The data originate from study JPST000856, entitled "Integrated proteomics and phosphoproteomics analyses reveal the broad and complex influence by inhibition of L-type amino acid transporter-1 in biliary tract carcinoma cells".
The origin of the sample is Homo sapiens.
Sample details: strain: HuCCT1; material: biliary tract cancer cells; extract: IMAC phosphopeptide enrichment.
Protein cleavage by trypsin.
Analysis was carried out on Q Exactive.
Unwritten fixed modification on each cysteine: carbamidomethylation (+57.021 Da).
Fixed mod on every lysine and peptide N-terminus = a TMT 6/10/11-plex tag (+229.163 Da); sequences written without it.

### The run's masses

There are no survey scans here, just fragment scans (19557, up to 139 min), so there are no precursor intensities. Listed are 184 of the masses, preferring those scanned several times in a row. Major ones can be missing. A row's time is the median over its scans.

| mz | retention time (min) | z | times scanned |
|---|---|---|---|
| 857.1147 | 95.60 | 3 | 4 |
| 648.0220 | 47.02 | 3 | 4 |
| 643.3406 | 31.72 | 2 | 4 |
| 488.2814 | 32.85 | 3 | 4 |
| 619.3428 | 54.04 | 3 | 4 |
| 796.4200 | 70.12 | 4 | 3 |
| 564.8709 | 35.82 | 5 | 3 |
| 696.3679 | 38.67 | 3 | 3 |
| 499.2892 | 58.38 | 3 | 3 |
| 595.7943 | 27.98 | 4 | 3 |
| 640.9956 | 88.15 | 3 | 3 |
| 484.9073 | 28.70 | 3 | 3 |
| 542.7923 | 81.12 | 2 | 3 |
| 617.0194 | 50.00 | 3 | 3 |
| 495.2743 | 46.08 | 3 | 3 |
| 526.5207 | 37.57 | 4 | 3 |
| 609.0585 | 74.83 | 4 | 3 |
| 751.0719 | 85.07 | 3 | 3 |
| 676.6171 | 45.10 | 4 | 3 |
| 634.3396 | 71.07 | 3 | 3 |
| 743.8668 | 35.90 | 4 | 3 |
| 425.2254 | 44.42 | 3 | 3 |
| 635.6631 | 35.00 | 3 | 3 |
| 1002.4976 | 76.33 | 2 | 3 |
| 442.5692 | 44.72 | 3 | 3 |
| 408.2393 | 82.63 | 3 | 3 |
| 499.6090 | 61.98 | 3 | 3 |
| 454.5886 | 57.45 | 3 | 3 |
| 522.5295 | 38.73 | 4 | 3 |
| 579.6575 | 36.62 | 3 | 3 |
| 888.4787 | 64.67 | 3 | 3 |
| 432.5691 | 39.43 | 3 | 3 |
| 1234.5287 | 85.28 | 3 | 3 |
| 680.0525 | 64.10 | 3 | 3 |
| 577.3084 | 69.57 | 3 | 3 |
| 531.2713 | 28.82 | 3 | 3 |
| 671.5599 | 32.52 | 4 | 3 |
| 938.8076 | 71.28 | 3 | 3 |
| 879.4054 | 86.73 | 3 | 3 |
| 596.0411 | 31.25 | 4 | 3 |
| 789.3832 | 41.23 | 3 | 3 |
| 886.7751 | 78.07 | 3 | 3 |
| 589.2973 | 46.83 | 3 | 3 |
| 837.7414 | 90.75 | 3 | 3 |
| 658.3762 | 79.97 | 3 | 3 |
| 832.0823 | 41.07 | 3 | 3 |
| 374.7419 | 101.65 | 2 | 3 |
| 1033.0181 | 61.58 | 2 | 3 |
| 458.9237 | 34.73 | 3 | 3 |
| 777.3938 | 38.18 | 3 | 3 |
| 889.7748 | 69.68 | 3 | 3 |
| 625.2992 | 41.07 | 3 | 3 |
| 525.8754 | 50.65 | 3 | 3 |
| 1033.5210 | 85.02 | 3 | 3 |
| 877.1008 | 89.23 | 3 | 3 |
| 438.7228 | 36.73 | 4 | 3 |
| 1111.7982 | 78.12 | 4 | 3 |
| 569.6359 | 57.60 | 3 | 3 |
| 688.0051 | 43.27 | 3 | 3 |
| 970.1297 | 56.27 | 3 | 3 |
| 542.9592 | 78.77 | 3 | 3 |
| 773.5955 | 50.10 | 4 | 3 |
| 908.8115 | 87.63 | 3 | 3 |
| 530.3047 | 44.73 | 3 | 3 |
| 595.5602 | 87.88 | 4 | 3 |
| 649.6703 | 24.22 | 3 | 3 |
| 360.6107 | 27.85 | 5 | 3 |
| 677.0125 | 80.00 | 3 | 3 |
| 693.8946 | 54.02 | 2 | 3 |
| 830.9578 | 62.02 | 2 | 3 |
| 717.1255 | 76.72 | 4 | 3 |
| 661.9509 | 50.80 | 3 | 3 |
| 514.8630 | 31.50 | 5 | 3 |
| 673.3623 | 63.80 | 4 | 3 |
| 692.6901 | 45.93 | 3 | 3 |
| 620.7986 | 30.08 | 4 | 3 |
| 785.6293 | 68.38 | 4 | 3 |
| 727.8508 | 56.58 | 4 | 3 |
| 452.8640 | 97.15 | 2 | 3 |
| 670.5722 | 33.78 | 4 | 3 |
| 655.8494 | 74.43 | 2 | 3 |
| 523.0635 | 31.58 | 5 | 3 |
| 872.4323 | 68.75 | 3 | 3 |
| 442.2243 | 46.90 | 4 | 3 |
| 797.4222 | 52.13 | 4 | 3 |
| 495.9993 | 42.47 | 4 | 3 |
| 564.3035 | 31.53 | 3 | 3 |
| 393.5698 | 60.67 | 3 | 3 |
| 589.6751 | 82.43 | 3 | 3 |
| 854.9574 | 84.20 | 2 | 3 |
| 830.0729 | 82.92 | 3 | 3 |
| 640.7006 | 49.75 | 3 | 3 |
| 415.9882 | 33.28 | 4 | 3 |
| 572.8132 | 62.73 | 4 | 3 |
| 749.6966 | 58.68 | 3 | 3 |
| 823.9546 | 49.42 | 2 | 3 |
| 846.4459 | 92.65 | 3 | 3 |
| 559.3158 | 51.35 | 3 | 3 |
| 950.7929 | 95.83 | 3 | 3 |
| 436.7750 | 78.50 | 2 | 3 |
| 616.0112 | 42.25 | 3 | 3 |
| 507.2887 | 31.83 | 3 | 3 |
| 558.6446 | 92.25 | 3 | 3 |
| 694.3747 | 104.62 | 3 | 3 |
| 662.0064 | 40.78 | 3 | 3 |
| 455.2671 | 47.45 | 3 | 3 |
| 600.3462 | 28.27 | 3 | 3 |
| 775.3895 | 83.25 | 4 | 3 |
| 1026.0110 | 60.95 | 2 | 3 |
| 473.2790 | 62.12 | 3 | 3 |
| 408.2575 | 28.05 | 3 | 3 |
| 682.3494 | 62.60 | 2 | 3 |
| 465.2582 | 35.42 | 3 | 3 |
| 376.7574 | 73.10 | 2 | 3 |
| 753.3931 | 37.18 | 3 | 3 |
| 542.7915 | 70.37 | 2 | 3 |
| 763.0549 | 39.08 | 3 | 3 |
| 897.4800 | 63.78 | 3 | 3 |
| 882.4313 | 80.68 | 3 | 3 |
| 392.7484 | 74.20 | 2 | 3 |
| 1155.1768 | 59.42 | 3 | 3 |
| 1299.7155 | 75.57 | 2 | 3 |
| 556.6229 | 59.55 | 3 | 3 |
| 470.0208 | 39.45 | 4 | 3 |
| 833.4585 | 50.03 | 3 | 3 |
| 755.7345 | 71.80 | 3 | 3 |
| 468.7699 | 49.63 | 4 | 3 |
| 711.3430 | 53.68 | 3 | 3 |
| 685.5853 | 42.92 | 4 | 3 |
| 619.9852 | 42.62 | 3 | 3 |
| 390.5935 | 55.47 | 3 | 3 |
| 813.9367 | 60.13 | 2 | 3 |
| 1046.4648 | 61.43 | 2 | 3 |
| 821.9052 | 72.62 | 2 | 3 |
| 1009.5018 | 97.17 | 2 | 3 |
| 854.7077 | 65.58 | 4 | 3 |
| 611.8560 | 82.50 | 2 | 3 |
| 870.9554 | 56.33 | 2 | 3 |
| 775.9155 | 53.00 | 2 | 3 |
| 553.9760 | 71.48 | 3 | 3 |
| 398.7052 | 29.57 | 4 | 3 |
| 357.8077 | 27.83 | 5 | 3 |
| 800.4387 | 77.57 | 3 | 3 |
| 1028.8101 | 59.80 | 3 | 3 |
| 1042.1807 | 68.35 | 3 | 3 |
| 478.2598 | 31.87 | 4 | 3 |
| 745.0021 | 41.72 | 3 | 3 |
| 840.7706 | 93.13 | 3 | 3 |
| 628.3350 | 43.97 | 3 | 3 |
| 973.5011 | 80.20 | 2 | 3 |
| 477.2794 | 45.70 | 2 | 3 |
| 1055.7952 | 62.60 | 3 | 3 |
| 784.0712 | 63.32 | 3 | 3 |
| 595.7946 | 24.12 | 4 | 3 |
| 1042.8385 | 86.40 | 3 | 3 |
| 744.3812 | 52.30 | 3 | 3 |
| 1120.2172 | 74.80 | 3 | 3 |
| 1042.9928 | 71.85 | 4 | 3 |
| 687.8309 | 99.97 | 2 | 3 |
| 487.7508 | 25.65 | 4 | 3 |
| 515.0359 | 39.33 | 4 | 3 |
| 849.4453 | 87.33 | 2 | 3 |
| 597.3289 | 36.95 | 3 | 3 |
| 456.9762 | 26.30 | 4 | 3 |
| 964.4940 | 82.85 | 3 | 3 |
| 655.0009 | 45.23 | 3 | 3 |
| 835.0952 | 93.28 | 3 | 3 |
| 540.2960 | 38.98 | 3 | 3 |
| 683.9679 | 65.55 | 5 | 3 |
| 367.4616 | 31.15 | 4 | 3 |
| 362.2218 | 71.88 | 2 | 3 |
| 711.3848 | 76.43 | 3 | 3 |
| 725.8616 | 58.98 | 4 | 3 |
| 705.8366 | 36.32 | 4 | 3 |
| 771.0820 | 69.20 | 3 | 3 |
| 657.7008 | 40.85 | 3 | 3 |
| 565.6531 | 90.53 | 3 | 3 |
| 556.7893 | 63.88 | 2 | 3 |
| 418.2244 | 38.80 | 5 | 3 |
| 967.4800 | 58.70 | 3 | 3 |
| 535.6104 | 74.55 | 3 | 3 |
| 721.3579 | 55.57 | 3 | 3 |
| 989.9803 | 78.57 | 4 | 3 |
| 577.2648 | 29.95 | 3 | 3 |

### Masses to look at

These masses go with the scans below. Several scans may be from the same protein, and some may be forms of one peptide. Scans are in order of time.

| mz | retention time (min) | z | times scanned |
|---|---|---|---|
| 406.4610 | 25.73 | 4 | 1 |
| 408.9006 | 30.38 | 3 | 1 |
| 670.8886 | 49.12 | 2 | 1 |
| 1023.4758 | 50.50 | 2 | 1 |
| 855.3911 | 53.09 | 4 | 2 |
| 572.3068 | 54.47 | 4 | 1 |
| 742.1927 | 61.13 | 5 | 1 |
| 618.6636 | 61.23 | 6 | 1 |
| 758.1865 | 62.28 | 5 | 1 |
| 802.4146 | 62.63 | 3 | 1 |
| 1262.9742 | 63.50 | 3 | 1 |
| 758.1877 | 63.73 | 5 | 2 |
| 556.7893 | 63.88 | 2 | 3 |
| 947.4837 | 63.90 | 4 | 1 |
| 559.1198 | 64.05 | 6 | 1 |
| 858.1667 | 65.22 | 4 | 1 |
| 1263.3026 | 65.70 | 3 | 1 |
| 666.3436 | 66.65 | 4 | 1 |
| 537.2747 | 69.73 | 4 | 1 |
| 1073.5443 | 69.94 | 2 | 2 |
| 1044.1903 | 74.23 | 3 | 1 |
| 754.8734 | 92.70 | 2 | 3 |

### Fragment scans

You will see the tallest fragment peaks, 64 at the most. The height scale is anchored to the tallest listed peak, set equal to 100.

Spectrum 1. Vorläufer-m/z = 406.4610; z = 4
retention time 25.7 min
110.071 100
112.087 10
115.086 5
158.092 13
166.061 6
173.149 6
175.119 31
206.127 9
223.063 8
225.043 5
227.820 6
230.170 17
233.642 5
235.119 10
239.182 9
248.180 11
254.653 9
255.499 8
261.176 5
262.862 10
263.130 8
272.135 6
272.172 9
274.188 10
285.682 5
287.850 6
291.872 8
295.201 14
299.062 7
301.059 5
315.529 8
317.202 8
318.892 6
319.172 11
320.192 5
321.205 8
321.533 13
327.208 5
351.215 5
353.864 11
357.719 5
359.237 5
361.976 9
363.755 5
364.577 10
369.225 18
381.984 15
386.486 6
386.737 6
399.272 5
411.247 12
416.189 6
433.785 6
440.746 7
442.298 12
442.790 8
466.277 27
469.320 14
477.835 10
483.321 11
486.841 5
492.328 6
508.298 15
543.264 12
Match: SPRS(ph)PSGHPHVR, 80%; else SPRSPS(ph)GHPHVR, 5%
Peak assignments, taking the likeliest candidate:
* 175.119 = y1
* 274.188 = y2
* 411.247 = y3
* 206.127 = y3++
* 508.298 = y4
* 254.653 = y4++
* 317.202 = b1
* 285.682 = b3++
* 158.092 = y1-NH3
* 320.192 = b4-H3PO4++
* 440.746 = b7-H3PO4++
* 110.071 = imm H
* 112.087 = imm R-NH3
* 230.170 = tag ion

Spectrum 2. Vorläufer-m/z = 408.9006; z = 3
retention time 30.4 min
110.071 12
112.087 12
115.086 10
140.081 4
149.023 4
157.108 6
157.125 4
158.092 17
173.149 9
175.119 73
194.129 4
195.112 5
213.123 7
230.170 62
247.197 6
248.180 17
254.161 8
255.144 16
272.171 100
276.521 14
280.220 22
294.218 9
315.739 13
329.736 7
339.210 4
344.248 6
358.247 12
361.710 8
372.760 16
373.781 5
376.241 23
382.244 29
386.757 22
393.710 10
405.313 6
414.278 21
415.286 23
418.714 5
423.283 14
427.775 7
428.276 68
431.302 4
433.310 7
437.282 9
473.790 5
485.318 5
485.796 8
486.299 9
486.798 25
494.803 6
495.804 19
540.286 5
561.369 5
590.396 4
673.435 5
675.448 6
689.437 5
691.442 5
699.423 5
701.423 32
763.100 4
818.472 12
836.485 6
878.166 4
Match: KAGGT(ph)PR, 99%
Peak assignments:
* 175.119 = y1
* 272.171 = y2
* 294.218 = b1++
* 329.736 = b2++
* 358.247 = b3++
* 386.757 = b4++
* 157.108 = y1-H2O
* 158.092 = y1-NH3
* 254.161 = y2-H2O
* 255.144 = y2-NH3
* 540.286 = y6-H3PO4
* 428.276 = b5-H3PO4++
* 376.241 = precursor-H3PO4+++
* 112.087 = imm R-NH3
* 230.170 = tag ion

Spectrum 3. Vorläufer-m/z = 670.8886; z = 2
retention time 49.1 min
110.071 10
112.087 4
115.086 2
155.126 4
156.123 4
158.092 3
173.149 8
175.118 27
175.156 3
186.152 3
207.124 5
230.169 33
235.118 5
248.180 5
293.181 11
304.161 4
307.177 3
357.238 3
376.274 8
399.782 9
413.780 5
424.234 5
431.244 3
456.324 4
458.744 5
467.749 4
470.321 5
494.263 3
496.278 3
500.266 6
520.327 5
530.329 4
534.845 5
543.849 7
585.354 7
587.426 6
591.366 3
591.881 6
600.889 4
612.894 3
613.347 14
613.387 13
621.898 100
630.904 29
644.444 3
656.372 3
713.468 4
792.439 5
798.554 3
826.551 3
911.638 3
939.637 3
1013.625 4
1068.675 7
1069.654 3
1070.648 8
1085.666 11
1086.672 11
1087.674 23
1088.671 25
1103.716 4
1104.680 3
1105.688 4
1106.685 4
Match: KGS(ph)LIER, 99%
Peak assignments:
* 175.118 = y1
* 304.161 = y2
* 530.329 = y4
* 587.426 = b1
* 644.444 = b2
* 158.092 = y1-NH3
* 656.372 = y6-H3PO4
* 713.468 = b3-H3PO4
* 826.551 = b4-H3PO4
* 413.780 = b4-H3PO4++
* 939.637 = b5-H3PO4
* 470.321 = b5-H3PO4++
* 1068.675 = b6-H3PO4
* 534.845 = b6-H3PO4++
* 621.898 = precursor-H3PO4++
* 112.087 = imm R-NH3
* 230.169 = tag ion

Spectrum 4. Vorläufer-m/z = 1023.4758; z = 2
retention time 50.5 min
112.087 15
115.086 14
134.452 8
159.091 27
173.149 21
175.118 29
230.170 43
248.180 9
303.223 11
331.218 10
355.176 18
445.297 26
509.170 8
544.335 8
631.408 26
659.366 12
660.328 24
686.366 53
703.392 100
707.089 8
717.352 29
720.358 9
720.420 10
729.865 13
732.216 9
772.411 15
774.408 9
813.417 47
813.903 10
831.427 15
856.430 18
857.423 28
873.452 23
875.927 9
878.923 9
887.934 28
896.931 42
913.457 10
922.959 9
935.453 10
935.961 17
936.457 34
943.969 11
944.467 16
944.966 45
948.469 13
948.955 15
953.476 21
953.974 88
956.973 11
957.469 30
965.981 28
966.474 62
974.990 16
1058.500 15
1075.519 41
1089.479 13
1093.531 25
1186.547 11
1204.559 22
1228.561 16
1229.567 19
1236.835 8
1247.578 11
Match: TRTDSTS(ph)DGRPAWMR, 70%; else TRTDS(ph)TSDGRPAWMR, 10%; else TRTDST(ph)SDGRPAWMR, 10%
Peak assignments, taking the likeliest candidate:
* 175.118 = y1
* 660.328 = y5
* 873.452 = y7
* 331.218 = b1
* 703.392 = b4
* 856.430 = y7-NH3
* 686.366 = b4-NH3
* 772.411 = b5-H2O
* 1075.519 = b8-H3PO4
* 303.223 = a1
* 355.176 = int. PAW
* 112.087 = imm R-NH3
* 159.091 = imm W
* 230.170 = tag ion

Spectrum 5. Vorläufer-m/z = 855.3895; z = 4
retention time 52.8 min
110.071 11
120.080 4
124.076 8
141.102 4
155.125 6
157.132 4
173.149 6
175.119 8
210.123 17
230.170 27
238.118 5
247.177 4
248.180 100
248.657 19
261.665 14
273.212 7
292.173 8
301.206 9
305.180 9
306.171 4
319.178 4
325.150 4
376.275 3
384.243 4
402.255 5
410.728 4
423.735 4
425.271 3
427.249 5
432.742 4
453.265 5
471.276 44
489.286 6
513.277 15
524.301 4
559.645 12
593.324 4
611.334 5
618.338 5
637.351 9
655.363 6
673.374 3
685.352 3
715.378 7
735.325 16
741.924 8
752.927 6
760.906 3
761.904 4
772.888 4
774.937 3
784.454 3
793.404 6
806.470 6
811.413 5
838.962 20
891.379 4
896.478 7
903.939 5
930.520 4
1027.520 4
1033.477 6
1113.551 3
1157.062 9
Match: unassigned

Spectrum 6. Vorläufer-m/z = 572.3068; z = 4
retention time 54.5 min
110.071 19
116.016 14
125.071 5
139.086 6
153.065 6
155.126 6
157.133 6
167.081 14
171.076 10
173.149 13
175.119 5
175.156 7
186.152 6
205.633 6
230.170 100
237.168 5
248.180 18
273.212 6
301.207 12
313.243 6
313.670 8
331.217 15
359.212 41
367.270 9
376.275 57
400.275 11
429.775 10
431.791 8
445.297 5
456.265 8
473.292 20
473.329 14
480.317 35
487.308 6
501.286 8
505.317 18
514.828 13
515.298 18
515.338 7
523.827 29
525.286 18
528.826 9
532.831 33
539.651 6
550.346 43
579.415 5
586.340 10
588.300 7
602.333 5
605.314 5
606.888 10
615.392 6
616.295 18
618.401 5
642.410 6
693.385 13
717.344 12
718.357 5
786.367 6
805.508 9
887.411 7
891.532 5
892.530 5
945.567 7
Match: EPCTSTAIAS(ph)PEKK, 99%
Peak assignments:
* 376.275 = y1
* 367.270 = y2++
* 431.791 = y3++
* 480.317 = y4++
* 359.212 = b1
* 456.265 = b2
* 616.295 = b3
* 717.344 = b4
* 514.828 = y5-H3PO4++
* 550.346 = y6-H3PO4++
* 606.888 = y7-H3PO4++
* 642.410 = y8-H3PO4++
* 786.367 = b5-H2O
* 887.411 = b6-H2O
* 331.217 = a1
* 588.300 = a3
* 230.170 = tag ion

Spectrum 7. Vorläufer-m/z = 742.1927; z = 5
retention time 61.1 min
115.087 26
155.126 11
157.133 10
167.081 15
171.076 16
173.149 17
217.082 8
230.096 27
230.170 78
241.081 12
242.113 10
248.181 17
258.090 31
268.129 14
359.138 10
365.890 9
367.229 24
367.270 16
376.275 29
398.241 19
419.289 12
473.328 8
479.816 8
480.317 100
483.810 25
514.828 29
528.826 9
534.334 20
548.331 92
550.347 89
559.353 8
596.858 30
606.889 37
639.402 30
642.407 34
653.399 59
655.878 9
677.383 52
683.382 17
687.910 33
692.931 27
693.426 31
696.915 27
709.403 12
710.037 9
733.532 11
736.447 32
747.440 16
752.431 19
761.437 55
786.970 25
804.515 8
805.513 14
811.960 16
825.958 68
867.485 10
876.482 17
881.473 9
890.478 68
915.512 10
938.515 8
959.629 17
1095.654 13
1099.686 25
Match: HIKEEPLSEEEPCTSTAIAS(ph)PEKK, 99%
Peak assignments:
* 376.275 = y1
* 733.532 = y2
* 367.270 = y2++
* 959.629 = y4
* 655.878 = y7++
* 367.229 = b1
* 480.317 = b2
* 419.289 = b3++
* 483.810 = b4++
* 1095.654 = b5
* 548.331 = b5++
* 365.890 = b5+++
* 596.858 = b6++
* 398.241 = b6+++
* 653.399 = b7++
* 696.915 = b8++
* 761.437 = b9++
* 825.958 = b10++
* 890.478 = b11++
* 514.828 = y5-H3PO4++
* 1099.686 = y6-H3PO4
* 550.347 = y6-H3PO4++
* 606.889 = y7-H3PO4++
* 642.407 = y8-H3PO4++
* 692.931 = y9-H3PO4++
* 736.447 = y10-H3PO4++
* 786.970 = y11-H3PO4++
* 915.512 = y13-H3PO4++
* 687.910 = b8-H2O++
* 752.431 = b9-H2O++
* 881.473 = b11-H2O++
* 217.082 = int. SE
* 230.096 = int. PC-CO
* 258.090 = int. PC
* 359.138 = int. PCT
* 230.170 = tag ion

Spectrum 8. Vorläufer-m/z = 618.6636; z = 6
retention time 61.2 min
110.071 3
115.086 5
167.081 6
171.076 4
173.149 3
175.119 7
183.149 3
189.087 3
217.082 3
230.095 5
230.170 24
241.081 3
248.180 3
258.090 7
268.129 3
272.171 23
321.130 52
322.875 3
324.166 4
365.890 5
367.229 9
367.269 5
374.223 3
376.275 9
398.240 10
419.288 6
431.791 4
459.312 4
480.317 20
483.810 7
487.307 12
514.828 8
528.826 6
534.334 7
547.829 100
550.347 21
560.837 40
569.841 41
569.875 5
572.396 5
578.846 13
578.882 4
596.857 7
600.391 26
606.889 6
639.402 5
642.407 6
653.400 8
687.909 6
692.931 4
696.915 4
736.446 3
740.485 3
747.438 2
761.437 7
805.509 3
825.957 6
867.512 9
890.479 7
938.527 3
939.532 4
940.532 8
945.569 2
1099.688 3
Same neutral mass as scan 7, at another charge and at about the same time. The peaks in common include scan 7's b6+++, b7++, b8++, b9++, b10++, b11++, y1 and y2++.
Match: HIKEEPLSEEEPCTSTAIAS(ph)PEKK, 99%
Peak assignments:
* 376.275 = y1
* 367.269 = y2++
* 431.791 = y3++
* 367.229 = b1
* 480.317 = b2
* 419.288 = b3++
* 483.810 = b4++
* 322.875 = b4+++
* 365.890 = b5+++
* 596.857 = b6++
* 398.240 = b6+++
* 653.400 = b7++
* 696.915 = b8++
* 761.437 = b9++
* 825.957 = b10++
* 890.479 = b11++
* 514.828 = y5-H3PO4++
* 1099.688 = y6-H3PO4
* 550.347 = y6-H3PO4++
* 606.889 = y7-H3PO4++
* 642.407 = y8-H3PO4++
* 692.931 = y9-H3PO4++
* 736.446 = y10-H3PO4++
* 687.909 = b8-H2O++
* 600.391 = int. IKE
* 110.071 = imm H
* 230.170 = tag ion

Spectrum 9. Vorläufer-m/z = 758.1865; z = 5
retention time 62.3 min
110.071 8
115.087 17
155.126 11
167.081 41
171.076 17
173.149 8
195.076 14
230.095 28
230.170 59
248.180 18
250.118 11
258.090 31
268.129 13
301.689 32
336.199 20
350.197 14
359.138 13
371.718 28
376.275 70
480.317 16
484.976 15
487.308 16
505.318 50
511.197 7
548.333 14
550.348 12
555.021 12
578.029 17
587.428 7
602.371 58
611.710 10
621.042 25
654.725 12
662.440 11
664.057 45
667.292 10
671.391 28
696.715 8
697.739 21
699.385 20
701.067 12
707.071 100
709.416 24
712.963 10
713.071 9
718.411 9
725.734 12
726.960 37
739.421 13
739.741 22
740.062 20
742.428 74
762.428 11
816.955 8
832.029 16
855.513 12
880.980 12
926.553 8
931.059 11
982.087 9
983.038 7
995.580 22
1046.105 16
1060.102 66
Match: KHIKEEPLS(ph)EEEPCTSTAIAS(ph)PEK, 98%
Peak assignments:
* 376.275 = y1
* 505.318 = y2
* 602.371 = y3
* 301.689 = y3++
* 587.428 = b1
* 662.440 = b5++
* 726.960 = b6++
* 484.976 = b6+++
* 832.029 = b8++
* 555.021 = b8+++
* 696.715 = b11+++
* 487.308 = y2-H2O
* 671.391 = y4-H3PO4
* 336.199 = y4-H3PO4++
* 742.428 = y5-H3PO4
* 371.718 = y5-H3PO4++
* 855.513 = y6-H3PO4
* 926.553 = y7-H3PO4
* 931.059 = b10-H3PO4++
* 995.580 = b11-H3PO4++
* 1060.102 = b12-H3PO4++
* 230.095 = int. PC-CO
* 258.090 = int. PC
* 359.138 = int. PCT
* 110.071 = imm H
* 230.170 = tag ion

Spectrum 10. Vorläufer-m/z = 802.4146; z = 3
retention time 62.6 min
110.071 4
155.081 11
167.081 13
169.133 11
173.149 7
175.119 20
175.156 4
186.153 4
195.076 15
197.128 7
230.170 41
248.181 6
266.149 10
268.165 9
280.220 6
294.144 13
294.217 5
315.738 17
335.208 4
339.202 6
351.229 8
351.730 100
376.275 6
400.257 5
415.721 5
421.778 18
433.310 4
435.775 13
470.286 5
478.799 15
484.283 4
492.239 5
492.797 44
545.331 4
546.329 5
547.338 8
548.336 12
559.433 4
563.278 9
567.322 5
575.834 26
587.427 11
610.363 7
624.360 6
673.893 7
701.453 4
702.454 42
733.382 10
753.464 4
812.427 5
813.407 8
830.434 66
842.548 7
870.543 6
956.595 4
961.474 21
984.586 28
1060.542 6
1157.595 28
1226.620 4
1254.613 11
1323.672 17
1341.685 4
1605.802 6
Match: KDPANPS(ph)PVMPGIATSER, 99%
Peak assignments:
* 175.119 = y1
* 492.239 = y4
* 563.278 = y5
* 733.382 = y7
* 830.434 = y8
* 415.721 = y8++
* 961.474 = y9
* 1060.542 = y10
* 1157.595 = y11
* 587.427 = b1
* 294.217 = b1++
* 702.454 = b2
* 351.730 = b2++
* 400.257 = b3++
* 870.543 = b4
* 435.775 = b4++
* 984.586 = b5
* 492.797 = b5++
* 812.427 = y8-H2O
* 813.407 = y8-NH3
* 1226.620 = y12-H3PO4
* 1323.672 = y13-H3PO4
* 1605.802 = y16-H3PO4
* 484.283 = b5-NH3++
* 575.834 = b7-H3PO4++
* 624.360 = b8-H3PO4++
* 673.893 = b9-H3PO4++
* 559.433 = a1
* 842.548 = a4
* 956.595 = a5
* 155.081 = int. PG
* 169.133 = int. PV-CO
* 197.128 = int. PV
* 268.165 = int. PGI
* 339.202 = int. PGIA
* 230.170 = tag ion

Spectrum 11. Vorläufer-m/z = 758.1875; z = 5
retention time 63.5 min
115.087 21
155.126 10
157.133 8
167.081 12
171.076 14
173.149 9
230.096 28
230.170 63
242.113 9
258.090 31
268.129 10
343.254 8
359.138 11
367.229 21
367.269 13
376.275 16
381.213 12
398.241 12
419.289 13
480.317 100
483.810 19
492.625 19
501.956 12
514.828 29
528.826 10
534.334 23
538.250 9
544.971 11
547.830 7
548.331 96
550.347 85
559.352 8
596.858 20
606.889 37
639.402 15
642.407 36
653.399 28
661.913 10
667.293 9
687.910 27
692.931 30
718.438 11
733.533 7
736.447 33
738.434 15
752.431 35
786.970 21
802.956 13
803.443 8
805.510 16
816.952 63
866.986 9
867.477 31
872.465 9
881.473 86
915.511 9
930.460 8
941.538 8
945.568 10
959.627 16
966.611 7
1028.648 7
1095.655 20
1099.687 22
Against scan 8, the neutral mass is about 79.96 Da heavier. The peaks in common include that scan's b2, b3++, b4++, b6++, b6+++, b7++, y1 and y2++. Shifted by that mass, divided by the ion's charge: scan 8's b11++ to 930.460.
Match: HIKEEPLS(ph)EEEPCTSTAIAS(ph)PEKK, 99%
Peak assignments:
* 376.275 = y1
* 733.533 = y2
* 367.269 = y2++
* 959.627 = y4
* 367.229 = b1
* 480.317 = b2
* 419.289 = b3++
* 966.611 = b4
* 483.810 = b4++
* 1095.655 = b5
* 548.331 = b5++
* 596.858 = b6++
* 398.241 = b6+++
* 653.399 = b7++
* 930.460 = b11++
* 1028.648 = y5-H3PO4
* 514.828 = y5-H3PO4++
* 1099.687 = y6-H3PO4
* 550.347 = y6-H3PO4++
* 606.889 = y7-H3PO4++
* 642.407 = y8-H3PO4++
* 692.931 = y9-H3PO4++
* 736.447 = y10-H3PO4++
* 786.970 = y11-H3PO4++
* 866.986 = y12-H3PO4++
* 915.511 = y13-H3PO4++
* 687.910 = b8-H3PO4++
* 752.431 = b9-H3PO4++
* 816.952 = b10-H3PO4++
* 881.473 = b11-H3PO4++
* 230.096 = int. PC-CO
* 258.090 = int. PC
* 359.138 = int. PCT
* 230.170 = tag ion

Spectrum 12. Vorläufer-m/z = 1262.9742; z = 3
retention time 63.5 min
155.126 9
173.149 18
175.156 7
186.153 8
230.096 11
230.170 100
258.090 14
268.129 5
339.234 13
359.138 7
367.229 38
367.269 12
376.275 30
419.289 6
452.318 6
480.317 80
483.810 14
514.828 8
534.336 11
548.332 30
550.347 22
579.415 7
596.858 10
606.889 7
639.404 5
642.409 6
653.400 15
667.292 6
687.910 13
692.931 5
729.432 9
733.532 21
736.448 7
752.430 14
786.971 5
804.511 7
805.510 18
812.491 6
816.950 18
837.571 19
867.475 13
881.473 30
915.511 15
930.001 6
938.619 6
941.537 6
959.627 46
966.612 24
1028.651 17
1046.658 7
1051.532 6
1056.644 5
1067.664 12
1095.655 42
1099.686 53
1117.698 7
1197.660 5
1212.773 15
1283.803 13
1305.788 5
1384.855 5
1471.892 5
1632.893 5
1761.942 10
The same neutral mass as scan 11, in a different charge state and at about the same time. Recurring here: that scan's b5, b5++, b6++, b7++, y1, y2, y2++ and y4.
Match: HIKEEPLS(ph)EEEPCTSTAIAS(ph)PEKK, 99%
Peak assignments:
* 376.275 = y1
* 733.532 = y2
* 367.269 = y2++
* 959.627 = y4
* 1197.660 = y6
* 367.229 = b1
* 480.317 = b2
* 837.571 = b3
* 419.289 = b3++
* 966.612 = b4
* 483.810 = b4++
* 1095.655 = b5
* 548.332 = b5++
* 596.858 = b6++
* 1305.788 = b7
* 653.400 = b7++
* 1028.651 = y5-H3PO4
* 514.828 = y5-H3PO4++
* 1099.686 = y6-H3PO4
* 550.347 = y6-H3PO4++
* 1212.773 = y7-H3PO4
* 606.889 = y7-H3PO4++
* 1283.803 = y8-H3PO4
* 642.409 = y8-H3PO4++
* 1384.855 = y9-H3PO4
* 692.931 = y9-H3PO4++
* 1471.892 = y10-H3PO4
* 736.448 = y10-H3PO4++
* 786.971 = y11-H3PO4++
* 915.511 = y13-H3PO4++
* 687.910 = b8-H3PO4++
* 752.430 = b9-H3PO4++
* 1632.893 = b10-H3PO4
* 816.950 = b10-H3PO4++
* 1761.942 = b11-H3PO4
* 881.473 = b11-H3PO4++
* 930.001 = b12-H3PO4++
* 339.234 = a1
* 452.318 = a2
* 938.619 = a4
* 1067.664 = a5
* 230.096 = int. PC-CO
* 258.090 = int. PC
* 359.138 = int. PCT
* 729.432 = int. IKEE
* 230.170 = tag ion

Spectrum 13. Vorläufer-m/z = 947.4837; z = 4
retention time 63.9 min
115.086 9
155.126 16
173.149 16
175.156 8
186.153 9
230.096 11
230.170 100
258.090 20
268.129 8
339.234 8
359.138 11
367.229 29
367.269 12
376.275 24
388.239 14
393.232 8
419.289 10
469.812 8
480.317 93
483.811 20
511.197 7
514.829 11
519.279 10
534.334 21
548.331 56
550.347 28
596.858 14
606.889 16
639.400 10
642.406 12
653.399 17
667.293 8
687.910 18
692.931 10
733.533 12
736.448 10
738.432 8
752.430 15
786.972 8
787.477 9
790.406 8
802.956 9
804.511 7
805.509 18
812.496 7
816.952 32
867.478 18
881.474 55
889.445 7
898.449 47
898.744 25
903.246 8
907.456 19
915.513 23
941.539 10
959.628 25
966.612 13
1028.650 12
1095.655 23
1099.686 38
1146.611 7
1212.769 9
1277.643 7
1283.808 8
The same neutral mass as scan 11, at another charge and at about the same time. Recurring here: scan 11's b5, b5++, b6++, b7++, y1, y2, y2++ and y4.
Match: HIKEEPLS(ph)EEEPCTSTAIAS(ph)PEKK, 99%
Peak assignments:
* 376.275 = y1
* 733.533 = y2
* 367.269 = y2++
* 959.628 = y4
* 367.229 = b1
* 480.317 = b2
* 419.289 = b3++
* 966.612 = b4
* 483.811 = b4++
* 1095.655 = b5
* 548.331 = b5++
* 596.858 = b6++
* 653.399 = b7++
* 1028.650 = y5-H3PO4
* 514.829 = y5-H3PO4++
* 1099.686 = y6-H3PO4
* 550.347 = y6-H3PO4++
* 1212.769 = y7-H3PO4
* 606.889 = y7-H3PO4++
* 1283.808 = y8-H3PO4
* 642.406 = y8-H3PO4++
* 692.931 = y9-H3PO4++
* 736.448 = y10-H3PO4++
* 786.972 = y11-H3PO4++
* 907.456 = y12-NH3++
* 915.513 = y13-H3PO4++
* 687.910 = b8-H3PO4++
* 752.430 = b9-H3PO4++
* 816.952 = b10-H3PO4++
* 881.474 = b11-H3PO4++
* 339.234 = a1
* 230.096 = int. PC-CO
* 258.090 = int. PC
* 359.138 = int. PCT
* 230.170 = tag ion
* 787.477 = y11-H3PO4++ isotope

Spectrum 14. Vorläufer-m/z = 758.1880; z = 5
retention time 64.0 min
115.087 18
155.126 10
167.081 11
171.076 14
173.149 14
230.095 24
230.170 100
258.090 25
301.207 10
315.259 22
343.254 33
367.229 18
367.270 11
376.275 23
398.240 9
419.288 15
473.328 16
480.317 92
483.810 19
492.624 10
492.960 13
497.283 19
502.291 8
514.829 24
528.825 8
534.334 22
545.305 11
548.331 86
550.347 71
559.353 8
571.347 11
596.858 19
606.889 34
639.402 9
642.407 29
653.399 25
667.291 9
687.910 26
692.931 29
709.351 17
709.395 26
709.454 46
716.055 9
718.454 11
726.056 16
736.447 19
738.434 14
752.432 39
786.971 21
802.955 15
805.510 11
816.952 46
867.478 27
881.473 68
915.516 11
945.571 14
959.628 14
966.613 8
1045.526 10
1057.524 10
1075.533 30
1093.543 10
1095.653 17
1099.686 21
Same neutral mass as scan 13, at another charge and at about the same time. Recurring here: that scan's b4++, b5, b5++, b6++, b7++, y1, y2++ and y4.
Match: HIKEEPLS(ph)EEEPCTSTAIAS(ph)PEKK, 99%
Peak assignments:
* 376.275 = y1
* 367.270 = y2++
* 959.628 = y4
* 1093.543 = y15++
* 367.229 = b1
* 480.317 = b2
* 419.288 = b3++
* 966.613 = b4
* 483.810 = b4++
* 1095.653 = b5
* 548.331 = b5++
* 596.858 = b6++
* 398.240 = b6+++
* 653.399 = b7++
* 514.829 = y5-H3PO4++
* 1099.686 = y6-H3PO4
* 550.347 = y6-H3PO4++
* 606.889 = y7-H3PO4++
* 642.407 = y8-H3PO4++
* 692.931 = y9-H3PO4++
* 736.447 = y10-H3PO4++
* 786.971 = y11-H3PO4++
* 915.516 = y13-H3PO4++
* 687.910 = b8-H3PO4++
* 752.432 = b9-H3PO4++
* 816.952 = b10-H3PO4++
* 881.473 = b11-H3PO4++
* 230.095 = int. PC-CO
* 258.090 = int. PC
* 230.170 = tag ion

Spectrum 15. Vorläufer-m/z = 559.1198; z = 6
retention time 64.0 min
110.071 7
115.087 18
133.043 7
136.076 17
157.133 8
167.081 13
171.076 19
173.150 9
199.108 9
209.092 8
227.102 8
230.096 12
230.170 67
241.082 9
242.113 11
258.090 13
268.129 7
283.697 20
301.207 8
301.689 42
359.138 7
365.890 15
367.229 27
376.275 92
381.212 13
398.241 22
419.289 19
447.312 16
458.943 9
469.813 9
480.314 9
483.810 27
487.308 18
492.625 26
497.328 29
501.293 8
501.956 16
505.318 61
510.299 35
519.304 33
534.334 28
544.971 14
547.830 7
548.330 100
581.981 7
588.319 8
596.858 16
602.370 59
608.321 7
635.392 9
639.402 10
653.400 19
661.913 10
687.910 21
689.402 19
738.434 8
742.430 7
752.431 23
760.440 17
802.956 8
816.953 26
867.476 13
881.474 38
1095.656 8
Against scan 7, the neutral mass is about 357.25 Da lighter. Recurring here: that scan's b4++, b5, b5++, b5+++, b6++, b6+++, b7++ and y1. Moved by the same mass: that scan's y4 to 602.370 (y3 here).
Match: HIKEEPLS(ph)EEEPCTSTAIASPEK, 99%
Peak assignments:
* 376.275 = y1
* 505.318 = y2
* 602.370 = y3
* 301.689 = y3++
* 689.402 = y4
* 760.440 = y5
* 367.229 = b1
* 480.314 = b2
* 419.289 = b3++
* 483.810 = b4++
* 1095.656 = b5
* 548.330 = b5++
* 365.890 = b5+++
* 596.858 = b6++
* 398.241 = b6+++
* 653.400 = b7++
* 487.308 = y2-H2O
* 742.430 = y5-H2O
* 687.910 = b8-H3PO4++
* 752.431 = b9-H3PO4++
* 816.953 = b10-H3PO4++
* 881.474 = b11-H3PO4++
* 199.108 = int. EP-CO
* 209.092 = int. EP-H2O
* 227.102 = int. EP
* 230.096 = int. PC-CO
* 258.090 = int. PC
* 359.138 = int. PCT
* 110.071 = imm H
* 133.043 = imm C(cam)
* 230.170 = tag ion

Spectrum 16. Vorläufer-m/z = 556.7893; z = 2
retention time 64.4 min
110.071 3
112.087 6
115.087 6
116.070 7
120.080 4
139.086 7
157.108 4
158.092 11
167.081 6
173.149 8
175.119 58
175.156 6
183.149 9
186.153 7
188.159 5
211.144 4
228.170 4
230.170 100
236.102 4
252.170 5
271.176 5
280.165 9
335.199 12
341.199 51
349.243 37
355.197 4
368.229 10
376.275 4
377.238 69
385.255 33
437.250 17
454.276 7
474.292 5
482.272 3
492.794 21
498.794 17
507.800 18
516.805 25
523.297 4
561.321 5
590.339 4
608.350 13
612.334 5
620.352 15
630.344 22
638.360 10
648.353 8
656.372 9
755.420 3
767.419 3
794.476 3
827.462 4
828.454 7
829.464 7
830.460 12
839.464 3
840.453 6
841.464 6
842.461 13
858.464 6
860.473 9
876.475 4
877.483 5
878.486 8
Match: FPSS(ph)PLR, 95%
Peak assignments:
* 175.119 = y1
* 385.255 = y3
* 377.238 = b1
* 474.292 = b2
* 561.321 = b3
* 157.108 = y1-H2O
* 158.092 = y1-NH3
* 271.176 = y2-NH3
* 368.229 = y3-NH3
* 454.276 = y4-H3PO4
* 638.360 = y6-H3PO4
* 630.344 = b4-H3PO4
* 349.243 = a1
* 507.800 = precursor-H3PO4++
* 112.087 = imm R-NH3
* 120.080 = imm F
* 230.170 = tag ion

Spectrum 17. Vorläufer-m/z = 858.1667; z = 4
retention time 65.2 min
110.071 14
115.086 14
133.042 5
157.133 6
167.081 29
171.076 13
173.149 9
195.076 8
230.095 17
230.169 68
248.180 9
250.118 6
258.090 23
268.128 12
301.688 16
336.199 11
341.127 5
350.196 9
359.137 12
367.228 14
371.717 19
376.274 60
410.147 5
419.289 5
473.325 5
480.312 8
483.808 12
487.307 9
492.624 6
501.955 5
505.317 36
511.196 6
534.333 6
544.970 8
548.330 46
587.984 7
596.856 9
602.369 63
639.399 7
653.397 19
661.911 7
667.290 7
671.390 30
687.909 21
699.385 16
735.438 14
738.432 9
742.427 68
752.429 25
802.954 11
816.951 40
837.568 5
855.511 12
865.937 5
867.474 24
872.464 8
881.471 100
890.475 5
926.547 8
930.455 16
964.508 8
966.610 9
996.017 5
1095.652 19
Against scan 15, this peptide measures about 79.96 Da heavier. Shared peaks include scan 15's b5, b5++, b6++, b7++, y1, y2, y3 and y3++.
Match: HIKEEPLS(ph)EEEPCTSTAIAS(ph)PEK, 99%
Peak assignments:
* 376.274 = y1
* 505.317 = y2
* 602.369 = y3
* 301.688 = y3++
* 367.228 = b1
* 480.312 = b2
* 837.568 = b3
* 419.289 = b3++
* 966.610 = b4
* 483.808 = b4++
* 1095.652 = b5
* 548.330 = b5++
* 596.856 = b6++
* 653.397 = b7++
* 865.937 = b10++
* 930.455 = b11++
* 487.307 = y2-H2O
* 671.390 = y4-H3PO4
* 336.199 = y4-H3PO4++
* 742.427 = y5-H3PO4
* 371.717 = y5-H3PO4++
* 855.511 = y6-H3PO4
* 926.547 = y7-H3PO4
* 687.909 = b8-H3PO4++
* 752.429 = b9-H3PO4++
* 816.951 = b10-H3PO4++
* 881.471 = b11-H3PO4++
* 230.095 = int. PC-CO
* 258.090 = int. PC
* 341.127 = int. PCT-H2O
* 359.137 = int. PCT
* 110.071 = imm H
* 133.042 = imm C(cam)
* 230.169 = tag ion

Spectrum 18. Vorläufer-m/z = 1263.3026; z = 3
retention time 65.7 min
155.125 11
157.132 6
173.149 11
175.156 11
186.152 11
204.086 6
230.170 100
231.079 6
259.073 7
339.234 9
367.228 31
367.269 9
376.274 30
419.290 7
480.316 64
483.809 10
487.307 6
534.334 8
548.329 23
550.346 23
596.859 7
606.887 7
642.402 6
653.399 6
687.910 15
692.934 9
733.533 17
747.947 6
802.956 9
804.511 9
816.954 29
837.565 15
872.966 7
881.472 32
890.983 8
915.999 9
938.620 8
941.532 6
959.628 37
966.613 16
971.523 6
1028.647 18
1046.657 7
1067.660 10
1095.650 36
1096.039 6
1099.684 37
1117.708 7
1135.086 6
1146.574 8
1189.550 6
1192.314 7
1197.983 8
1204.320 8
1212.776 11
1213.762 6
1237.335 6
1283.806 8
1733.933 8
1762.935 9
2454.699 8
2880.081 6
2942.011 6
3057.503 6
Match: HIKEEPLS(ph)EEEPCTSTAIAS(ph)PEKK at M+1, 99%
Peak assignments:
* 376.274 = y1
* 733.533 = y2
* 367.269 = y2++
* 959.628 = y4
* 367.228 = b1
* 480.316 = b2
* 837.565 = b3
* 419.290 = b3++
* 966.613 = b4
* 483.809 = b4++
* 1095.650 = b5
* 548.329 = b5++
* 596.859 = b6++
* 653.399 = b7++
* 1028.647 = y5-H3PO4
* 1099.684 = y6-H3PO4
* 550.346 = y6-H3PO4++
* 1212.776 = y7-H3PO4
* 606.887 = y7-H3PO4++
* 1283.806 = y8-H3PO4
* 642.402 = y8-H3PO4++
* 692.934 = y9-H3PO4++
* 687.910 = b8-H3PO4++
* 816.954 = b10-H3PO4++
* 881.472 = b11-H3PO4++
* 339.234 = a1
* 938.620 = a4
* 1067.660 = a5
* 487.307 = int. KE
* 230.170 = tag ion

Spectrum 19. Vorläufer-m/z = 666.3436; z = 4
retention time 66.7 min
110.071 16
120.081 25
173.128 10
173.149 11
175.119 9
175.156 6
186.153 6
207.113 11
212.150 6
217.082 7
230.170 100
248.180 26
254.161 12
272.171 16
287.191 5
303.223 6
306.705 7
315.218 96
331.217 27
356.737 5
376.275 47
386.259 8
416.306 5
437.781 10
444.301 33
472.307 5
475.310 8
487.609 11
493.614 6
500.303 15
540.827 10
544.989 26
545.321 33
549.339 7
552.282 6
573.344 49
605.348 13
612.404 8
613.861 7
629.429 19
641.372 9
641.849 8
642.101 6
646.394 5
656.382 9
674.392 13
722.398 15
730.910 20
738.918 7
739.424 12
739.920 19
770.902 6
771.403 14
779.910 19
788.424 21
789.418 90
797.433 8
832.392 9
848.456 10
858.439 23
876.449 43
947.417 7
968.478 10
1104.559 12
Match: TLQ(deam)TDS(ph)IDSFETQRTPRK, 80%
Peak assignments:
* 376.275 = y1
* 629.429 = y3
* 315.218 = y3++
* 739.920 = y10++
* 493.614 = y10+++
* 797.433 = y11++
* 331.217 = b1
* 444.301 = b2
* 573.344 = b3
* 674.392 = b4
* 789.418 = b5
* 612.404 = y3-NH3
* 306.705 = y3-NH3++
* 356.737 = y4-H2O++
* 549.339 = y7-H2O++
* 613.861 = y8-H2O++
* 730.910 = y10-H2O++
* 788.424 = y11-H2O++
* 656.382 = b4-H2O
* 771.403 = b5-H2O
* 858.439 = b6-H3PO4
* 968.478 = b15-H3PO4++
* 303.223 = a1
* 416.306 = a2
* 646.394 = a4
* 641.849 = precursor-H3PO4++++
* 217.082 = int. TD
* 254.161 = int. PR
* 120.081 = imm F
* 230.170 = tag ion
* 642.101 = precursor-H3PO4++++ isotope

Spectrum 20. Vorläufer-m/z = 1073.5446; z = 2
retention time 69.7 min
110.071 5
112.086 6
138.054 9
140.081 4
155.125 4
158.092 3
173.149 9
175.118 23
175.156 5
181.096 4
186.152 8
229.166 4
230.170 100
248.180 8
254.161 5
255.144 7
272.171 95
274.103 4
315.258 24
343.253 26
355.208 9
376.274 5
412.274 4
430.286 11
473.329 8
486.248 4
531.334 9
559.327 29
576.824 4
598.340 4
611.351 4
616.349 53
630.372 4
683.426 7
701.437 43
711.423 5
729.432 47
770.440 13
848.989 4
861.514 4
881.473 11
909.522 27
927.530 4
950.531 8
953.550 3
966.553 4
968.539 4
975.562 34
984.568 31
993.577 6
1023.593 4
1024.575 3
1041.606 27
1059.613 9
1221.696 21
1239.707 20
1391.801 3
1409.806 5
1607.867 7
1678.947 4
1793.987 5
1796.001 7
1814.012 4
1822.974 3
Match: ISEGLPT(ph)PTKMT(ph)PR, 90%; else ISEGLPTPT(ph)KMT(ph)PR, 5%
Peak assignments, taking the likeliest candidate:
* 175.118 = y1
* 272.171 = y2
* 343.253 = b1
* 430.286 = b2
* 559.327 = b3
* 616.349 = b4
* 729.432 = b5
* 158.092 = y1-NH3
* 254.161 = y2-H2O
* 255.144 = y2-NH3
* 355.208 = y3-H3PO4
* 486.248 = y4-H3PO4
* 1041.606 = y7-H3PO4
* 412.274 = b2-H2O
* 598.340 = b4-H2O
* 711.423 = b5-H2O
* 909.522 = b7-H3PO4
* 315.258 = a1
* 531.334 = a3
* 701.437 = a5
* 274.103 = int. SEG
* 112.086 = imm R-NH3
* 230.170 = tag ion

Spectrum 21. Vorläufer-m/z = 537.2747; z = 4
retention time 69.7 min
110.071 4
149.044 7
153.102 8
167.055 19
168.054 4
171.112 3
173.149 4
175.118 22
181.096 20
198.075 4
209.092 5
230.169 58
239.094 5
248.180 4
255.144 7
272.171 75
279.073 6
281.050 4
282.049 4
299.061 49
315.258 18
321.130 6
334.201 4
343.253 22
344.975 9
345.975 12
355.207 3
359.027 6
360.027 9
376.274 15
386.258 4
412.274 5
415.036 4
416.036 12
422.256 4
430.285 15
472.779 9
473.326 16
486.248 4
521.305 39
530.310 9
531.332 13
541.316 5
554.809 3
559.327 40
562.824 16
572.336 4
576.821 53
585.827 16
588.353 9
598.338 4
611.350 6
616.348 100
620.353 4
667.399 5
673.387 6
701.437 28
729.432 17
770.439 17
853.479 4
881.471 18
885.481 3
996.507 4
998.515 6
The same neutral mass as scan 20, in a different charge state and at about the same time. Shared peaks include that scan's b1, b2, b3, b4, b5, y1 and y2.
Match: ISEGLPT(ph)PTKMT(ph)PR, 99%
Peak assignments:
* 175.118 = y1
* 272.171 = y2
* 343.253 = b1
* 430.285 = b2
* 559.327 = b3
* 616.348 = b4
* 729.432 = b5
* 255.144 = y2-NH3
* 355.207 = y3-H3PO4
* 486.248 = y4-H3PO4
* 422.256 = y5-H3PO4++
* 472.779 = y6-H3PO4++
* 521.305 = y7-H3PO4++
* 412.274 = b2-H2O
* 541.316 = b3-H2O
* 598.338 = b4-H2O
* 315.258 = a1
* 531.332 = a3
* 588.353 = a4
* 701.437 = a5
* 171.112 = int. GL
* 279.073 = int. PT(ph)
* 230.169 = tag ion

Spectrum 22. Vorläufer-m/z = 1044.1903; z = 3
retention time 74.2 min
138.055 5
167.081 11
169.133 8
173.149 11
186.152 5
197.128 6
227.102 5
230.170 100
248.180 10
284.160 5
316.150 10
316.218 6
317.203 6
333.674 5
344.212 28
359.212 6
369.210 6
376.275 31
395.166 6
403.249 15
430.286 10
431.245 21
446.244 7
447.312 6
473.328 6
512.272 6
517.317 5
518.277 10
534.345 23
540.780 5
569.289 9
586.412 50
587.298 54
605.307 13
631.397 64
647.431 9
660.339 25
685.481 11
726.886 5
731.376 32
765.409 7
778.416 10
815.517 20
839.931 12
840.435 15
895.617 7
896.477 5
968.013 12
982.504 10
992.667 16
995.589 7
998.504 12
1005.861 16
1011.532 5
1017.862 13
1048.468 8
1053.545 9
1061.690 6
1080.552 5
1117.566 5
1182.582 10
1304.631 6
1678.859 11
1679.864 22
Match: NSSSPVS(ph)LDAALPESSNVYRDPSAK at M+1, 70%; else NSSS(ph)PVSLDAALPESSNVYRDPSAK at M+1, 20%
Peak assignments, taking the likeliest candidate:
* 376.275 = y1
* 447.312 = y2
* 534.345 = y3
* 631.397 = y4
* 726.886 = y11++
* 1678.859 = y13
* 839.931 = y13++
* 896.477 = y14++
* 344.212 = b1
* 431.245 = b2
* 518.277 = b3
* 605.307 = b4
* 430.286 = y2-NH3
* 517.317 = y3-NH3
* 587.298 = b4-H2O
* 316.218 = a1
* 403.249 = a2
* 284.160 = int. SPV
* 230.170 = tag ion
* 840.435 = y13++ isotope
* 1679.864 = y13 isotope

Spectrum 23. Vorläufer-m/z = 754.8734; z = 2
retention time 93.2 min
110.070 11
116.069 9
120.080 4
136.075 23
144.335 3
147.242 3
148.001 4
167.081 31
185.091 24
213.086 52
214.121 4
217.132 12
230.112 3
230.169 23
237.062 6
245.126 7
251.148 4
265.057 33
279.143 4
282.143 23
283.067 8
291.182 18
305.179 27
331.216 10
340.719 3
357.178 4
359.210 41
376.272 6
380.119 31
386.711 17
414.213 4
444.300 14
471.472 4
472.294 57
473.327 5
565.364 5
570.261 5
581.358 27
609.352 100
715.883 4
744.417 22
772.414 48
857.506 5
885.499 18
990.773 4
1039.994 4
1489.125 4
Match: ELHYLPFPS(ph)P, 99%
Peak assignments:
* 116.069 = y1
* 283.067 = y2
* 380.119 = y3
* 359.210 = b1
* 472.294 = b2
* 609.352 = b3
* 772.414 = b4
* 885.499 = b5
* 185.091 = y2-H3PO4
* 265.057 = y2-H2O
* 282.143 = y3-H3PO4
* 331.216 = a1
* 444.300 = a2
* 581.358 = a3
* 744.417 = a4
* 857.506 = a5
* 217.132 = int. PF-CO
* 245.126 = int. PF
* 251.148 = int. LH
* 414.213 = int. LHY
* 110.070 = imm H
* 120.080 = imm F
* 136.075 = imm Y
* 230.169 = tag ion

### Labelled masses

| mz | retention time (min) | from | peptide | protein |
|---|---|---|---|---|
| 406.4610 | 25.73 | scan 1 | SPRS(ph)PSGHPHVR (site uncertain) | PALLD |
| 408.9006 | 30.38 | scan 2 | KAGGT(ph)PR | H1-2 |
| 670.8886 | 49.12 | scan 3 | KGS(ph)LIER | USP54 |
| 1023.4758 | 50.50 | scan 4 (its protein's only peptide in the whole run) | TRTDSTS(ph)DGRPAWMR (site uncertain) | DYNC1H1 (rests on one peptide) |
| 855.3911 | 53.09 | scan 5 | unknown | - |
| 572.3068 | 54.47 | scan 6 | EPCTSTAIAS(ph)PEKK | NOP58 |
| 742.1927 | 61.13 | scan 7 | HIKEEPLSEEEPCTSTAIAS(ph)PEKK | NOP58 |
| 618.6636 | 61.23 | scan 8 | HIKEEPLSEEEPCTSTAIAS(ph)PEKK | NOP58 |
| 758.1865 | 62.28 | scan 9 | KHIKEEPLS(ph)EEEPCTSTAIAS(ph)PEK | NOP58 |
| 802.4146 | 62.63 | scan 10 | KDPANPS(ph)PVMPGIATSER | USP54 |
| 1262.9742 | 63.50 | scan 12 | HIKEEPLS(ph)EEEPCTSTAIAS(ph)PEKK | NOP58 |
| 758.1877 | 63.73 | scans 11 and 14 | HIKEEPLS(ph)EEEPCTSTAIAS(ph)PEKK | NOP58 |
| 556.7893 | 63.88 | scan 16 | FPSS(ph)PLR | RB1 |
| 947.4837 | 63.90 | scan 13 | HIKEEPLS(ph)EEEPCTSTAIAS(ph)PEKK | NOP58 |
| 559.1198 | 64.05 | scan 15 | HIKEEPLS(ph)EEEPCTSTAIASPEK | NOP58 |
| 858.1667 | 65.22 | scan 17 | HIKEEPLS(ph)EEEPCTSTAIAS(ph)PEK | NOP58 |
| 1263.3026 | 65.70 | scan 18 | HIKEEPLS(ph)EEEPCTSTAIAS(ph)PEKK at M+1 | NOP58 |
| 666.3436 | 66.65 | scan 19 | TLQ(deam)TDS(ph)IDSFETQRTPRK (uncertain) | RB1, if the peptide is right |
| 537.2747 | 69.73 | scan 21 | ISEGLPT(ph)PTKMT(ph)PR | RB1 |
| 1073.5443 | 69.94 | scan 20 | ISEGLPT(ph)PTKMT(ph)PR (site uncertain) | RB1 |
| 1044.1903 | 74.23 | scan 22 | NSSSPVS(ph)LDAALPESSNVYRDPSAK at M+1 (site uncertain) | USP54 |
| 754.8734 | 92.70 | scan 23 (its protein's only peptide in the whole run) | ELHYLPFPS(ph)P | MREG (rests on one peptide) |

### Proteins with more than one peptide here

- Scans 3, 10 and 22: 3 peptides of Ubiquitin carboxyl-terminal hydrolase 54 (USP54, Q70EL1). These scans cover residues 454-460, 668-692 and 1030-1047 of its 1684 residues.
- Scans 6, 7, 8, 9, 11, 12, 13, 14, 15, 17 and 18: 4 peptides of Nucleolar protein 58 (NOP58, Q9Y2X3). These scans cover residues 494-518 of its 529 residues.
- Scans 16, 20 and 21: 2 peptides of Retinoblastoma-associated protein (RB1, P06400). These scans cover residues 792-798 and 815-828 of its 928 residues. Scan 19 may belong here too.